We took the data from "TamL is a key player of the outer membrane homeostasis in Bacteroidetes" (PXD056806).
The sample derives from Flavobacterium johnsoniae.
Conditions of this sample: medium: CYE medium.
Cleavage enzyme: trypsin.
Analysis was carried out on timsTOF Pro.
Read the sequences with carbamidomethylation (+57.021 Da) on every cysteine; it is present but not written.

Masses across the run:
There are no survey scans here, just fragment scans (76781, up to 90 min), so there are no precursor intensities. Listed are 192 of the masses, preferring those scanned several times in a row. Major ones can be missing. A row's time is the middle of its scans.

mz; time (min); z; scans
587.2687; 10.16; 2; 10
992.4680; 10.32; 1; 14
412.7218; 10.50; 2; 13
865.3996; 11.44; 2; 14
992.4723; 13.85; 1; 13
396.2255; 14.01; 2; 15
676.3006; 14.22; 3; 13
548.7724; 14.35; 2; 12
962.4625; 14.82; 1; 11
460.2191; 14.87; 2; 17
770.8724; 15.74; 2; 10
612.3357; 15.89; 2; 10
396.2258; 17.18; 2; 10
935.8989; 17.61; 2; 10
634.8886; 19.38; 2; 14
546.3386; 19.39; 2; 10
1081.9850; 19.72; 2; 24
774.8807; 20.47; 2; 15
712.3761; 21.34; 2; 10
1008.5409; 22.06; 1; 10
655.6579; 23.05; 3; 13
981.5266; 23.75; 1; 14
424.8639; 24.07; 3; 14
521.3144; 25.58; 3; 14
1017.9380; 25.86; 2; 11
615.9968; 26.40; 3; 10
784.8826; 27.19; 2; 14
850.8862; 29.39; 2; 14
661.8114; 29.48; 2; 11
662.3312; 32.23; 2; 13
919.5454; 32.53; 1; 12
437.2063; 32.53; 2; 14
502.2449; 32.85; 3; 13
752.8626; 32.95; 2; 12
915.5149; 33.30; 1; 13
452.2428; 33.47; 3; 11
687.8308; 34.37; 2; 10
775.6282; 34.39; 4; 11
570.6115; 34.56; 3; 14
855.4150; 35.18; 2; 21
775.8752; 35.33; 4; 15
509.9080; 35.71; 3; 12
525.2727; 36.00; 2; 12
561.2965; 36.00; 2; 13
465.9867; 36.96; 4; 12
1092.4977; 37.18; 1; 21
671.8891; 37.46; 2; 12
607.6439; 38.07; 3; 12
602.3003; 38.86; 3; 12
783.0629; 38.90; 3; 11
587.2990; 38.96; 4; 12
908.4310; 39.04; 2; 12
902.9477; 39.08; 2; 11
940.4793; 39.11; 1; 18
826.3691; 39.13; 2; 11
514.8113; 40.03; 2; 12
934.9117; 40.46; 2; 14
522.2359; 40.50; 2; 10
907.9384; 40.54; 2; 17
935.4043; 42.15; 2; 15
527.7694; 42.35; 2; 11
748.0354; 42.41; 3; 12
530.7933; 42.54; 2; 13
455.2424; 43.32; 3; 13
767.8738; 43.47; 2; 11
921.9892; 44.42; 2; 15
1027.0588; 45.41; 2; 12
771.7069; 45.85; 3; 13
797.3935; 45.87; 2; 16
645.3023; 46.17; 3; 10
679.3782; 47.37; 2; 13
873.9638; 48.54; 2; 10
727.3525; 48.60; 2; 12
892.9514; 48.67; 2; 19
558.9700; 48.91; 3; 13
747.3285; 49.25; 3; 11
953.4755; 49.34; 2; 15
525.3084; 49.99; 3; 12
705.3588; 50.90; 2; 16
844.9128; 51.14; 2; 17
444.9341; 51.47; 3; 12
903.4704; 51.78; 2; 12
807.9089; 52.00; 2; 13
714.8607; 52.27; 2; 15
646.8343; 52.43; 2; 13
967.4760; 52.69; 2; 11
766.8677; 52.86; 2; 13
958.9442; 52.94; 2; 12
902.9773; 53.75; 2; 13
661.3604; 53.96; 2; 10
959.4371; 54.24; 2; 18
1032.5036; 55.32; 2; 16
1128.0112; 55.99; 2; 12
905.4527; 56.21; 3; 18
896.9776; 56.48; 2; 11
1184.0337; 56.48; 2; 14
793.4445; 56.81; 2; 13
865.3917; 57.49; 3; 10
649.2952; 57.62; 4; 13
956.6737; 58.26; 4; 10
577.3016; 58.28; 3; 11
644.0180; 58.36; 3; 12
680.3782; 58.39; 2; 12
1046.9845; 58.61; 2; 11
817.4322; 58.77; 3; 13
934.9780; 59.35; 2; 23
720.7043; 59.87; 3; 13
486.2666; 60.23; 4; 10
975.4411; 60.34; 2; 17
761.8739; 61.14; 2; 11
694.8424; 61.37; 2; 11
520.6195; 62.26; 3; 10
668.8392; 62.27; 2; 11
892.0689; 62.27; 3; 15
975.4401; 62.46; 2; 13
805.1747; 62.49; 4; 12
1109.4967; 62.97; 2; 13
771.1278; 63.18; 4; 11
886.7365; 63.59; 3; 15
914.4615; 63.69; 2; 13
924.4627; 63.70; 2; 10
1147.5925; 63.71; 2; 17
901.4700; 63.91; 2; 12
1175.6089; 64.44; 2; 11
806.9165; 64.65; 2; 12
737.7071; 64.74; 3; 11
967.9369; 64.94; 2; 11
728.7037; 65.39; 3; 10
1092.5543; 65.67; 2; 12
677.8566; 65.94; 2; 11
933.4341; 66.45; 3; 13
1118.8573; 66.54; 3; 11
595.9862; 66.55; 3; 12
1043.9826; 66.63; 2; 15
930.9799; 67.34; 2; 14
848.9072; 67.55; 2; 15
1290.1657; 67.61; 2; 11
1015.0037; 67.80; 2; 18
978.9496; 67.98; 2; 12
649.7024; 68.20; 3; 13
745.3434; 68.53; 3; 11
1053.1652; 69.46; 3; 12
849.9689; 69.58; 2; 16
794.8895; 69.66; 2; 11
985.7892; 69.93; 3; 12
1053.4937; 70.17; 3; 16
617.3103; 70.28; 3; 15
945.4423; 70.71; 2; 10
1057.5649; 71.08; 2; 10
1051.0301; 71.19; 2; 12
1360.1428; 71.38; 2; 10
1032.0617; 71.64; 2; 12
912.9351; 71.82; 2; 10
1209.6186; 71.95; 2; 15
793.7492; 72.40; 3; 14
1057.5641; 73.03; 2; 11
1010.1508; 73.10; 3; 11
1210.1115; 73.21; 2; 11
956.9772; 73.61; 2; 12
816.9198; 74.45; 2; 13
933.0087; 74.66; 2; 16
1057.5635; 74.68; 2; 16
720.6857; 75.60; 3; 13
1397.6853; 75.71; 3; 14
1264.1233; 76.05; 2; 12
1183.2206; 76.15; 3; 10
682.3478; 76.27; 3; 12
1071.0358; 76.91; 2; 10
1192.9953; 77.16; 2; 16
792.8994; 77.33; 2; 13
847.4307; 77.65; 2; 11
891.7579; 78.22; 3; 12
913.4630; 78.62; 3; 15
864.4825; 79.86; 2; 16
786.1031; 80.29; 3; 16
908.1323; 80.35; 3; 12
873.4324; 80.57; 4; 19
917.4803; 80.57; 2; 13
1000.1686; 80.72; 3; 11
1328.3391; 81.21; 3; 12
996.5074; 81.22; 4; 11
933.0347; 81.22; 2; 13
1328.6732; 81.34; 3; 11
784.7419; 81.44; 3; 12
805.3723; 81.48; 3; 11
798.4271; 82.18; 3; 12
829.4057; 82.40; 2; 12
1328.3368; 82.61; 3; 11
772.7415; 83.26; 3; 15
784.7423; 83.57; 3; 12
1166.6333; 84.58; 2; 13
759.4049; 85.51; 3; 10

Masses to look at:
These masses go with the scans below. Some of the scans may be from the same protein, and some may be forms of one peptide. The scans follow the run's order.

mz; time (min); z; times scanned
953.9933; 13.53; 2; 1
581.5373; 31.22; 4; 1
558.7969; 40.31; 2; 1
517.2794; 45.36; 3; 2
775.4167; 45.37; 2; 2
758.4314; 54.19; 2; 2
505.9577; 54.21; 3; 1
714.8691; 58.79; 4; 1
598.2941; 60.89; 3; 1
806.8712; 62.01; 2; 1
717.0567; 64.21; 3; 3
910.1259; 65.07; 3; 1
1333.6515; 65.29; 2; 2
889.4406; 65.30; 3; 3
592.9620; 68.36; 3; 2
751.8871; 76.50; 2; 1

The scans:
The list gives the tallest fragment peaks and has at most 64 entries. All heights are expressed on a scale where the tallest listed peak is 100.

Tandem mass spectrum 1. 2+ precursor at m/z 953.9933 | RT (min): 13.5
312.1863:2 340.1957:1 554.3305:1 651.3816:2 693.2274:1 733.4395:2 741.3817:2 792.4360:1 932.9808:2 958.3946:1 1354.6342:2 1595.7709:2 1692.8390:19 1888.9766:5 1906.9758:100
Explained peaks: [(741.3817, "y15(2+)"), (1595.7709, "y16 +N"), (1692.8390, "y17 +P"), (312.1863, "b3 +ITP"), (554.3305, "b5 +NK"), (651.3816, "b6 +P"), (792.4360, "b8-NH3"), (1906.9758, "precursor"), (340.1957, "int. PNK")]
Best candidate: ITPNKPGTPGVGNNNNANK, strong

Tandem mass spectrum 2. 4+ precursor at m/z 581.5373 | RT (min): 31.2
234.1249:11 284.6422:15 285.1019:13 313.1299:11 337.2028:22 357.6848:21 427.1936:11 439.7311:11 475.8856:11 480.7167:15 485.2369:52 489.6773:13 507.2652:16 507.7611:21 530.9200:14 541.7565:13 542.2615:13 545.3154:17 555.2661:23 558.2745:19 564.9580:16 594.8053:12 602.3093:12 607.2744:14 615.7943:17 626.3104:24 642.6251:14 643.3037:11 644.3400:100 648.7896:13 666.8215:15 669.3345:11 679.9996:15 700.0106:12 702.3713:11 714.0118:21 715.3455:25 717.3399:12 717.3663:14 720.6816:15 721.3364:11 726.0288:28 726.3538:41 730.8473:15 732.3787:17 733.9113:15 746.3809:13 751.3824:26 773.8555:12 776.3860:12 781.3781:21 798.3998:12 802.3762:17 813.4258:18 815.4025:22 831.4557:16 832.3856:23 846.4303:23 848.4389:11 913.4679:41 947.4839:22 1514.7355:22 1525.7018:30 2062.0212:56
Explained peaks: [(644.3400, "y6"), (846.4303, "y8 +TT"), (947.4839, "y9 +T"), (2062.0212, "y19"), (726.0288, "y20(3+) +N"), (558.2745, "b10(2+)"), (726.3538, "b20(3+)"), (798.3998, "b8-NH3"), (730.8473, "b13-NH3(2+)"), (781.3781, "b14-NH3(2+)"), (234.1249, "a2"), (427.1936, "int. TPNN")]
Best candidate: FNGGRPSVYHNFTTTPNNTAK, strong

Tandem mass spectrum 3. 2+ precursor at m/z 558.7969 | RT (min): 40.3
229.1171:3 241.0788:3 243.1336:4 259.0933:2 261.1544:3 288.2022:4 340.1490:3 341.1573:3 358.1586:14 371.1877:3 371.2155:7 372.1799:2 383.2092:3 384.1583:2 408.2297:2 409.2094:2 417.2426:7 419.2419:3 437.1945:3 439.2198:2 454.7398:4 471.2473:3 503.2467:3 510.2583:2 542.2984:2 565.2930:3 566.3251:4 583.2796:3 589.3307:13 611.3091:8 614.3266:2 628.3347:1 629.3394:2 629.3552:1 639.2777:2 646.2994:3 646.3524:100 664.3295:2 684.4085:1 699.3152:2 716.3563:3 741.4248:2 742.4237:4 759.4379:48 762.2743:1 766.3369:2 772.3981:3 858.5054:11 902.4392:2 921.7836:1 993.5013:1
Explained peaks: [(288.2022, "y2 +IR"), (417.2426, "y3 +E"), (589.3307, "y5 +TA"), (646.3524, "y6 +G"), (759.4379, "y7 +L"), (858.5054, "y8 +V"), (259.0933, "b2 +EE"), (358.1586, "b3 +V"), (471.2473, "b4 +L"), (628.3347, "y6-H2O"), (741.4248, "y7-H2O"), (371.2155, "y7-H2O(2+)"), (241.0788, "b2-H2O"), (340.1490, "b3-H2O"), (510.2583, "b5-H2O"), (611.3091, "b6-H2O"), (229.1171, "int. EV"), (243.1336, "int. EI")]
Best candidate: EEVLGTAEIR, very strong

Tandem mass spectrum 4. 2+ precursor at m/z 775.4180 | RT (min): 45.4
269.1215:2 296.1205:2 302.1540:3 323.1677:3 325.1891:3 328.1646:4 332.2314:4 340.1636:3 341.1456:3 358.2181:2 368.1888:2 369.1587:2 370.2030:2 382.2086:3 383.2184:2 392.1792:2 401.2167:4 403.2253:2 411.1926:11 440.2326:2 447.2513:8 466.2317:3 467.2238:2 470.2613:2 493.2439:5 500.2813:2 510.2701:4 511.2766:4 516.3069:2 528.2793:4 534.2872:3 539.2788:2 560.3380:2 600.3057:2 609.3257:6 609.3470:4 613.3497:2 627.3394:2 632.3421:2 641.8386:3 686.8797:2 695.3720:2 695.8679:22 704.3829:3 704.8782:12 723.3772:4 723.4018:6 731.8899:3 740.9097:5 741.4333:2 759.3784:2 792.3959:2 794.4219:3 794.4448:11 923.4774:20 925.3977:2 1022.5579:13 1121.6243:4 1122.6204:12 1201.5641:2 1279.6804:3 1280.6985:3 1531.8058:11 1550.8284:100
Explained peaks: [(332.2314, "y3 +KGK"), (447.2513, "y4 +D"), (560.3380, "y5 +L"), (723.4018, "y6 +Y"), (794.4448, "y7 +A"), (923.4774, "y8 +E"), (1022.5579, "y9 +V"), (1121.6243, "y10 +V"), (1279.6804, "y12 +GT"), (704.3829, "y13(2+) +Q"), (328.1646, "b4"), (528.2793, "b6 +TV"), (627.3394, "b7 +V"), (695.3720, "y13-H2O(2+)"), (695.8679, "y13-NH3(2+)"), (411.1926, "b5-H2O"), (510.2701, "b6-H2O"), (609.3257, "b7-H2O"), (1201.5641, "b12-NH3"), (500.2813, "a6")]
Best candidate: AAQGTVVEAYLDKGK, very strong

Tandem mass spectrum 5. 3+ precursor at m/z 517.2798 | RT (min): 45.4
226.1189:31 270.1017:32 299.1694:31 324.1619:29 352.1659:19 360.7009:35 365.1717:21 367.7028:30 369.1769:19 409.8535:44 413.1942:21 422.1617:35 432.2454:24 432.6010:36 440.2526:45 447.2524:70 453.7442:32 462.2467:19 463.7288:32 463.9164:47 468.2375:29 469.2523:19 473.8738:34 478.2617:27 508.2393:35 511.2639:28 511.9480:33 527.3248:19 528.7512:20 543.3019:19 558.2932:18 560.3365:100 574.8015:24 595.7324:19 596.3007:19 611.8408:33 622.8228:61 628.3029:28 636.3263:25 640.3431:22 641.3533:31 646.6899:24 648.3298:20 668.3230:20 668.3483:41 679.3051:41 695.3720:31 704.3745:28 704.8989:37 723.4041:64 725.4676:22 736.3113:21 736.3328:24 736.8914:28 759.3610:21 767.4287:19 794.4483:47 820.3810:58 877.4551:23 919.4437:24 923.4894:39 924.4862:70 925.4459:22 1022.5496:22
Same neutral mass as scan 4, at another charge and at about the same time. The peaks in common include that scan's y4, y5, y6, y7, y8, y9 and y13(2+).
Explained peaks: [(447.2524, "y4"), (560.3365, "y5 +L"), (723.4041, "y6 +Y"), (794.4483, "y7 +A"), (923.4894, "y8 +E"), (462.2467, "y8(2+)"), (1022.5496, "y9 +V"), (611.8408, "y11(2+) +TV"), (640.3431, "y12(2+) +G"), (704.3745, "y13(2+) +Q"), (695.3720, "y13-H2O(2+)")]
Best candidate: AAQGTVVEAYLDKGK, very strong

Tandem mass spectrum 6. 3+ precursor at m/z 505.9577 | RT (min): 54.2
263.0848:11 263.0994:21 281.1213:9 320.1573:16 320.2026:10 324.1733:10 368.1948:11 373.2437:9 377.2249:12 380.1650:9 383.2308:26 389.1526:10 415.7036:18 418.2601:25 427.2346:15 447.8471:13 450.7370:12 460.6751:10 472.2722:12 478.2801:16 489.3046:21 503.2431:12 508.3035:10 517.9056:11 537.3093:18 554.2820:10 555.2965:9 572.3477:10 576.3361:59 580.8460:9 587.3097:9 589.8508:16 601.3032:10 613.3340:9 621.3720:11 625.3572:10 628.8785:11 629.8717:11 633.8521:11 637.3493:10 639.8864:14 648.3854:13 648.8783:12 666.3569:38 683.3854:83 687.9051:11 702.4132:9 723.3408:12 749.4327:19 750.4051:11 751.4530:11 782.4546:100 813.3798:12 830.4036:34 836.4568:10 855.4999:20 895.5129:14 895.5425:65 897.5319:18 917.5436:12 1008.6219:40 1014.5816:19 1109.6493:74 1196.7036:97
Explained peaks: [(418.2601, "y4"), (683.3854, "y6 +QH"), (782.4546, "y7 +V"), (895.5425, "y8 +L"), (1008.6219, "y9 +I"), (1109.6493, "y10 +T"), (1196.7036, "y11 +S"), (648.3854, "y12(2+) +V"), (320.1573, "b3 +GYV"), (537.3093, "y5-H2O"), (666.3569, "y6-NH3"), (589.8508, "y11-H2O(2+)"), (639.8864, "y12-NH3(2+)"), (478.2801, "int. LVQH")]
Best candidate: GYVSTILVQHGTLK, very strong

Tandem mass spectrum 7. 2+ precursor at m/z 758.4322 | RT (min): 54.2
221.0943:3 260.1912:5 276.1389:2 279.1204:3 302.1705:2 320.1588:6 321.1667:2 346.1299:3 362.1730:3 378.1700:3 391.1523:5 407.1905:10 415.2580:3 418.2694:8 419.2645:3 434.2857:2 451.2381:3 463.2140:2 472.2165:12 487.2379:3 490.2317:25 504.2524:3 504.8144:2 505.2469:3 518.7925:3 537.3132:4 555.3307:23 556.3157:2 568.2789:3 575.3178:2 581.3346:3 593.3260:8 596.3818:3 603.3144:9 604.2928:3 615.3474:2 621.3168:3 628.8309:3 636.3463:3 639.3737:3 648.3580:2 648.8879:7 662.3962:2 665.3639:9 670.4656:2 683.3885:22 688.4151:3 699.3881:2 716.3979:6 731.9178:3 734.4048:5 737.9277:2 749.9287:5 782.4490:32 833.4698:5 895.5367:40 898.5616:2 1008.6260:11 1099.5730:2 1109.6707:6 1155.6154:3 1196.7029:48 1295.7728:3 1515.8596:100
Same neutral mass as scan 6, at another charge and at about the same time. Shared peaks include scan 6's b3, y4, y6, y7, y8, y9, y10 and y11.
Explained peaks: [(418.2694, "y4"), (555.3307, "y5 +H"), (683.3885, "y6 +Q"), (782.4490, "y7 +V"), (895.5367, "y8 +L"), (1008.6260, "y9 +I"), (504.8144, "y9(2+)"), (1109.6707, "y10 +T"), (1196.7029, "y11 +S"), (1295.7728, "y12 +V"), (221.0943, "b2 +GY"), (320.1588, "b3 +V"), (407.1905, "b4 +S"), (621.3168, "b6 +TI"), (734.4048, "b7 +L"), (833.4698, "b8 +V"), (1155.6154, "b11 +QHG"), (628.8309, "b12(2+) +T"), (537.3132, "y5-H2O"), (665.3639, "y6-H2O"), (639.3737, "y12-H2O(2+)"), (490.2317, "b5-H2O"), (603.3144, "b6-H2O"), (716.3979, "b7-H2O"), (593.3260, "a6"), (749.9287, "precursor-NH3(2+)"), (1515.8596, "precursor"), (302.1705, "int. STI"), (415.2580, "int. STIL")]
Best candidate: GYVSTILVQHGTLK, very strong

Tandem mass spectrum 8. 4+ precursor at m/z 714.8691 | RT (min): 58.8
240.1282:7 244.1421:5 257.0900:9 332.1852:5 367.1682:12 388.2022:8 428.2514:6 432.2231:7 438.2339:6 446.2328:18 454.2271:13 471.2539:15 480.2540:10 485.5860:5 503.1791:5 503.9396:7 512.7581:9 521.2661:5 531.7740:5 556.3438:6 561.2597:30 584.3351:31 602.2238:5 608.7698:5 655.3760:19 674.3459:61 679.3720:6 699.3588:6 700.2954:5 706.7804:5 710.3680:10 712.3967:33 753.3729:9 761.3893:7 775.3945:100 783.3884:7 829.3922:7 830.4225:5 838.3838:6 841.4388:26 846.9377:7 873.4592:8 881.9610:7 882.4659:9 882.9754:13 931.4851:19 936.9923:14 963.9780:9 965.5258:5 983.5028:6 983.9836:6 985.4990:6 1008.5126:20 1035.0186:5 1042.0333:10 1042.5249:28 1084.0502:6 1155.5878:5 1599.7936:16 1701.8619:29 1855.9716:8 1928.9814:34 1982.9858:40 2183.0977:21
Explained peaks: [(446.2328, "y4"), (561.2597, "y5 +D"), (674.3459, "y6 +L"), (775.3945, "y7 +T"), (388.2022, "y7(2+)"), (931.4851, "y9 +GV"), (1701.8619, "y16"), (1928.9814, "y19 +GGI"), (1008.5126, "y20(2+) +S"), (471.2539, "b4"), (584.3351, "b5 +I"), (655.3760, "b6 +A"), (712.3967, "b7 +G"), (841.4388, "b8 +E"), (985.4990, "b10 +SG"), (1042.5249, "b11 +G"), (1155.5878, "b12 +I"), (761.3893, "b15(2+) +TQH"), (881.9610, "b18(2+) +IGA"), (1982.9858, "b20 +YG"), (2183.0977, "b22 +VT"), (454.2271, "b4-NH3"), (512.7581, "b11-H2O(2+)"), (873.4592, "b18-NH3(2+)"), (983.5028, "b20-NH3(2+)"), (556.3438, "a5"), (710.3680, "precursor-H2O(4+)"), (480.2540, "int. ITQH"), (882.4659, "b18(2+)+i"), (882.9754, "b18(2+)+2i")]
Best candidate: KENVIAGESGGITQHIGAYGVTLDNGQK, very strong

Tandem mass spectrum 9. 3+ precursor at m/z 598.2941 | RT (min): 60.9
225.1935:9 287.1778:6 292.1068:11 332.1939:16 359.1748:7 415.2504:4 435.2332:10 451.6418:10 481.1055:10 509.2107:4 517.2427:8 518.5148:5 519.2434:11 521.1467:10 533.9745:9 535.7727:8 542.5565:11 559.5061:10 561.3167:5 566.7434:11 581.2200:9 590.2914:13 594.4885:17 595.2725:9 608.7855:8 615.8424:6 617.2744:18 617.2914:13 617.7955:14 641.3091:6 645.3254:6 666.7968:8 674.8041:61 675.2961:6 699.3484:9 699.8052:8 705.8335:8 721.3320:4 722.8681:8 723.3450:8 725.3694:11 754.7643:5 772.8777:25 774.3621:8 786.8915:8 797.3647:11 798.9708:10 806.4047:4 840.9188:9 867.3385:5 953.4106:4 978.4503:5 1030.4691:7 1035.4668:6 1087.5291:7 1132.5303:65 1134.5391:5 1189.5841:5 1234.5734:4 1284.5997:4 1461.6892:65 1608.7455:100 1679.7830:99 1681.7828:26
Explained peaks: [(641.3091, "y5"), (978.4503, "y8 +HEA"), (1035.4668, "y9 +G"), (1132.5303, "y10 +P"), (617.2914, "y11(2+) +T"), (674.8041, "y12(2+) +D"), (1461.6892, "y13 +L"), (1608.7455, "y14 +F"), (1679.7830, "y15 +A"), (332.1939, "b3 +IAF"), (608.7855, "y11-NH3(2+)"), (1284.5997, "y12-CH4SO"), (1134.5391, "b11-H2O"), (617.7955, "y11(2+)+i")]
Best candidate: IAFLDTPGHEAFTAM(ox)R, very strong

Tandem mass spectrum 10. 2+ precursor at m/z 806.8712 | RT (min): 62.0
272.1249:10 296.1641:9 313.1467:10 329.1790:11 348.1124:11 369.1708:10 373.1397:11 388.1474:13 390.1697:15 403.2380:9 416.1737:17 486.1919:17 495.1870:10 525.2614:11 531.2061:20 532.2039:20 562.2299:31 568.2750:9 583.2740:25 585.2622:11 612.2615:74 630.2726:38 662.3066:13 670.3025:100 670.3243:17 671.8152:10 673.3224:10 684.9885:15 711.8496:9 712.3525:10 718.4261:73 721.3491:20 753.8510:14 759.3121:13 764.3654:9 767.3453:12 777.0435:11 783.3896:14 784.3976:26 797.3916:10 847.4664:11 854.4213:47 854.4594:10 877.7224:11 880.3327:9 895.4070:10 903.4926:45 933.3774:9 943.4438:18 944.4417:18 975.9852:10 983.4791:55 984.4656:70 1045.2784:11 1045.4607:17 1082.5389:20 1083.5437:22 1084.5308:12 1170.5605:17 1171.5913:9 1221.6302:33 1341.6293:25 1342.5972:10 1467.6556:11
Explained peaks: [(583.2740, "y5"), (670.3025, "y6 +S"), (783.3896, "y7 +L"), (854.4213, "y8 +A"), (983.4791, "y9 +E"), (1082.5389, "y10 +V"), (1341.6293, "y13 +DGS"), (272.1249, "b3 +GDV"), (531.2061, "b6 +DGS"), (630.2726, "b7 +V"), (759.3121, "b8 +E"), (943.4438, "b10 +AL"), (662.3066, "y13-H2O(2+)"), (711.8496, "y14-H2O(2+)"), (612.2615, "b7-H2O"), (712.3525, "y14-H2O(2+)+i"), (944.4417, "b10+i"), (1083.5437, "y10+i")]
Best candidate: GDVDGSVEALSDSFSK, strong

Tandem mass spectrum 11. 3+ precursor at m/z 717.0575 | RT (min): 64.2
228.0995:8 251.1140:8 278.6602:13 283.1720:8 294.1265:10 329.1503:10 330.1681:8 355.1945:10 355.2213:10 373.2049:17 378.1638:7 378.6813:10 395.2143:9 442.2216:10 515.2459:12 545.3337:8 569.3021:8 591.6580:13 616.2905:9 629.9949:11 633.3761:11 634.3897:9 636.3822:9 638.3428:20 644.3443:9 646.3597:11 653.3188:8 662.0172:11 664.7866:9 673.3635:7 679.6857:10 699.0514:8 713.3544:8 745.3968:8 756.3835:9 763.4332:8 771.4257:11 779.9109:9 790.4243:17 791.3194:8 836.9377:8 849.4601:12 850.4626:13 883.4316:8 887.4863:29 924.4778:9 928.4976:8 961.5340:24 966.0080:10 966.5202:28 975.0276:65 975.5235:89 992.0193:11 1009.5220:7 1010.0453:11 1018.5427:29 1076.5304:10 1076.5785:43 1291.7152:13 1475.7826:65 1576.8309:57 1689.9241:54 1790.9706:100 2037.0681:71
Explained peaks: [(633.3761, "y5"), (1076.5785, "y9"), (1475.7826, "y13"), (1576.8309, "y14 +T"), (1689.9241, "y15 +L"), (1790.9706, "y16 +T"), (975.0276, "y18(2+) +GT"), (1018.5427, "y19(2+) +S"), (779.9109, "y14-H2O(2+)"), (887.4863, "y16-NH3(2+)"), (966.0080, "y18-H2O(2+)"), (966.5202, "y18-NH3(2+)"), (1009.5220, "y19-H2O(2+)"), (330.1681, "int. TID"), (975.5235, "y18(2+)+i")]
Best candidate: LSGTTLTGQTIDLSQFNKPK, strong

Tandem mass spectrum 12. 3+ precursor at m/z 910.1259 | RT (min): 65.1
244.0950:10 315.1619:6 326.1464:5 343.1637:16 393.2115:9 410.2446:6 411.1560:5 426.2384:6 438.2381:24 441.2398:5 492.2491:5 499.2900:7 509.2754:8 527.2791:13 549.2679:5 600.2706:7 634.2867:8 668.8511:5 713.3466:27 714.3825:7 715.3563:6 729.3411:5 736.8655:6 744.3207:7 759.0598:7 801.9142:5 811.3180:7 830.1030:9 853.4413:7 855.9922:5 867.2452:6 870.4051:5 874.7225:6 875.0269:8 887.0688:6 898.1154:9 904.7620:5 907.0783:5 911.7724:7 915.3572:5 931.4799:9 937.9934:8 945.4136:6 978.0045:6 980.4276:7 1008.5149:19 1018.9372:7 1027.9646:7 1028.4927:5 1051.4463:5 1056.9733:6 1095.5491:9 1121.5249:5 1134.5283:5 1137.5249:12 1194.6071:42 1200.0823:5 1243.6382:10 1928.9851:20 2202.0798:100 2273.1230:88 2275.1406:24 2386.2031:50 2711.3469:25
Relative to scan 8, the neutral mass is about 128.09 Da lighter. The peaks in common include that scan's y9, y19 and y20(2+). Shifted by that mass: scan 8's b4 to 343.1637 (b3 here), b6 to 527.2791 (b5 here), b8 to 713.3466 (b7 here).
Explained peaks: [(931.4799, "y9"), (1928.9851, "y19"), (1008.5149, "y20(2+) +S"), (2202.0798, "y22 +GE"), (2273.1230, "y23 +A"), (2386.2031, "y24 +I"), (244.0950, "b2 +EN"), (343.1637, "b3 +V"), (527.2791, "b5 +IA"), (713.3466, "b7 +GE"), (438.2381, "b4-H2O"), (509.2754, "b5-H2O"), (315.1619, "a3"), (499.2900, "a5")]
Best candidate: ENVIAGESGGITQHIGAYGVTLDNGQK, strong

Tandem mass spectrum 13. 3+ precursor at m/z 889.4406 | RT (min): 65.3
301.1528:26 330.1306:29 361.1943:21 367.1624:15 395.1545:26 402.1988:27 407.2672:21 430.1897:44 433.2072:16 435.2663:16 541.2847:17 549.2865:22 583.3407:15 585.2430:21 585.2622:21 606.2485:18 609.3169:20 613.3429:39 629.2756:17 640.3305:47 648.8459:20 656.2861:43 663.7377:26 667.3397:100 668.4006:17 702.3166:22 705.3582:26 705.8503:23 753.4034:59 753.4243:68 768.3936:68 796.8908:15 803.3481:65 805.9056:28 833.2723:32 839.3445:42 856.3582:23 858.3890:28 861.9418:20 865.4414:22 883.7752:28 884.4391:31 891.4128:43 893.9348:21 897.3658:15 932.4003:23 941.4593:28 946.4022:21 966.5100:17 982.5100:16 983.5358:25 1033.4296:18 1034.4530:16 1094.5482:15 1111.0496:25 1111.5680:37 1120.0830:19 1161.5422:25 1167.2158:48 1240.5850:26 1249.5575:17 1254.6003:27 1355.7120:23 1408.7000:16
Explained peaks: [(667.3397, "y5"), (768.3936, "y6 +T"), (982.5100, "y8 +TI"), (1111.5680, "y9 +E"), (1240.5850, "y10 +E"), (805.9056, "y14(2+)"), (301.1528, "b3 +TAQ"), (430.1897, "b4 +E"), (640.3305, "b6 +PI"), (753.4243, "b7 +I"), (1254.6003, "b12"), (1094.5482, "y9-NH3"), (796.8908, "y14-H2O(2+)"), (1408.7000, "b14-H2O"), (402.1988, "a4"), (883.7752, "precursor-NH3(3+)"), (330.1306, "int. AEE"), (629.2756, "int. PTTAEE")]
Best candidate: TAQEPIISTDPTTAEETITTQYQK, strong

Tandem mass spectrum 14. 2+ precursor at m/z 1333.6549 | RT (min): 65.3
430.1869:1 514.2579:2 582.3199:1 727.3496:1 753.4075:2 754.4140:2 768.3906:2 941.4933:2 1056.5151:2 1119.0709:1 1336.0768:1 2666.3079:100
Same neutral mass as scan 13, at another charge and at about the same time. Recurring here: scan 13's b4, b7 and y6.
Explained peaks: [(768.3906, "y6"), (1119.0709, "y20(2+)"), (430.1869, "b4"), (753.4075, "b7 +PII"), (941.4933, "b9 +ST"), (1056.5151, "b10 +D"), (2666.3079, "precursor")]
Best candidate: TAQEPIISTDPTTAEETITTQYQK, weak

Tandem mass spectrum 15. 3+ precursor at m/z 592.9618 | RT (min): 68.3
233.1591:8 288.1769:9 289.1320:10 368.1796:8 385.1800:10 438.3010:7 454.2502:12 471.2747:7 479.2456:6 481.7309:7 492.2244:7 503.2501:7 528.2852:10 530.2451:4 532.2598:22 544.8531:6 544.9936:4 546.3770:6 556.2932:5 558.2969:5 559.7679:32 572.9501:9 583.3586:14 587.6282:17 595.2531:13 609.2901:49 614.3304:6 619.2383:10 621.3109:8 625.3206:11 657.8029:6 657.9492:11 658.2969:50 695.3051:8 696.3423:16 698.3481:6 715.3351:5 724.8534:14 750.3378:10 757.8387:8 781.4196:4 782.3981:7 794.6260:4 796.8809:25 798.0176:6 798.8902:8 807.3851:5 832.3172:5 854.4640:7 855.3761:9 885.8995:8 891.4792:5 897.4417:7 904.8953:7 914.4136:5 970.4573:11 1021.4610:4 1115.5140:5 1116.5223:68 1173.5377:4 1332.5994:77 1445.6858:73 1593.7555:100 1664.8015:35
Relative to scan 9, the neutral mass is about 16.00 Da lighter. Shifted by that mass, divided by the ion's charge: that scan's y5 to 625.3206, y10 to 1116.5223, y11(2+) to 609.2901, y13 to 1445.6858.
Explained peaks: [(625.3206, "y5"), (696.3423, "y6 +A"), (481.7309, "y8(2+) +HE"), (1116.5223, "y10 +PG"), (609.2901, "y11(2+) +T"), (1332.5994, "y12 +D"), (1445.6858, "y13 +L"), (796.8809, "y14(2+) +F"), (289.1320, "y2-NH3"), (807.3851, "y7-H2O"), (657.8029, "y12-H2O(2+)"), (658.2969, "y12-NH3(2+)"), (532.2598, "b10-H2O(2+)")]
Best candidate: IAFLDTPGHEAFTAMR, very strong

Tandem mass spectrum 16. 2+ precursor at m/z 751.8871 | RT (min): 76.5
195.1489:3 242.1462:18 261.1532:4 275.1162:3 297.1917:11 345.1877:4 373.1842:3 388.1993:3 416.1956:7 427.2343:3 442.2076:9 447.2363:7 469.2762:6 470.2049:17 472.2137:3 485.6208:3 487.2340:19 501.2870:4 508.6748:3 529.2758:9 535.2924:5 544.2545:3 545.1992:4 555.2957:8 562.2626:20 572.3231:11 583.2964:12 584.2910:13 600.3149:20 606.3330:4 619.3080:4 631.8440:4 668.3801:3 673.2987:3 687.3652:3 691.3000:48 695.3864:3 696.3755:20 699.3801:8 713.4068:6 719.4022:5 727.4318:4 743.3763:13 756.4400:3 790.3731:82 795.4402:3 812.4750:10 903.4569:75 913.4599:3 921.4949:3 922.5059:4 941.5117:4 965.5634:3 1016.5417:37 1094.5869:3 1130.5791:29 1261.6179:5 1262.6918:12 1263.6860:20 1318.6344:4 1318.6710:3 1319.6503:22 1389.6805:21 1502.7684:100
Explained peaks: [(261.1532, "y3 +GGK"), (447.2363, "y4 +W"), (562.2626, "y5 +D"), (691.3000, "y6 +E"), (790.3731, "y7 +V"), (903.4569, "y8 +L"), (1016.5417, "y9 +L"), (1130.5791, "y10 +N"), (1261.6179, "y11 +M"), (1318.6344, "y12 +G"), (1389.6805, "y13 +A"), (242.1462, "b3 +LAG"), (373.1842, "b4 +M"), (487.2340, "b5 +N"), (600.3149, "b6 +L"), (713.4068, "b7 +L"), (812.4750, "b8 +V"), (941.5117, "b9 +E"), (544.2545, "y5-H2O"), (673.2987, "y6-H2O"), (470.2049, "b5-NH3"), (583.2964, "b6-NH3"), (695.3864, "b7-H2O"), (696.3755, "b7-NH3"), (795.4402, "b8-NH3"), (572.3231, "a6"), (743.3763, "precursor-NH3(2+)"), (1502.7684, "precursor"), (416.1956, "int. GMNL")]
Best candidate: LAGMNLLVEDWGGK, very strong

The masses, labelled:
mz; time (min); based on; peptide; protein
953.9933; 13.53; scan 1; ITPNKPGTPGVGNNNNANK; infB
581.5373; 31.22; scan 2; FNGGRPSVYHNFTTTPNNTAK; Hypothetical lipoprotein (A5FFW4)
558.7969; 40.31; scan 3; EEVLGTAEIR; infB
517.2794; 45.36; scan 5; AAQGTVVEAYLDKGK; infB
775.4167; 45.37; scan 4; AAQGTVVEAYLDKGK; infB
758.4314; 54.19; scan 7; GYVSTILVQHGTLK; infB
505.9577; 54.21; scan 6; GYVSTILVQHGTLK; infB
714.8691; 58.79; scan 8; KENVIAGESGGITQHIGAYGVTLDNGQK; infB
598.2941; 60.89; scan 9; IAFLDTPGHEAFTAM(ox)R; infB
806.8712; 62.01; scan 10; GDVDGSVEALSDSFSK; infB
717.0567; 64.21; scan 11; LSGTTLTGQTIDLSQFNKPK; infB
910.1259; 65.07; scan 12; ENVIAGESGGITQHIGAYGVTLDNGQK; infB
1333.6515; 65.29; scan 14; TAQEPIISTDPTTAEETITTQYQK (uncertain); infB, if the peptide is right
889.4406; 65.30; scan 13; TAQEPIISTDPTTAEETITTQYQK; infB
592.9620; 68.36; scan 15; IAFLDTPGHEAFTAMR; infB
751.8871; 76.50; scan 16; LAGMNLLVEDWGGK; infB

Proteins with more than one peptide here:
- Scans 1, 3, 4, 5, 6, 7, 8, 9, 10, 11, 12, 13, 15 and 16: 11 peptides of Translation initiation factor IF-2 (infB, A5FJF9). These scans cover residues 189-232, 240-258, 478-521, 580-593, 630-658, 761-776 and 858-867 of its 956 residues. Scan 14 may belong here too.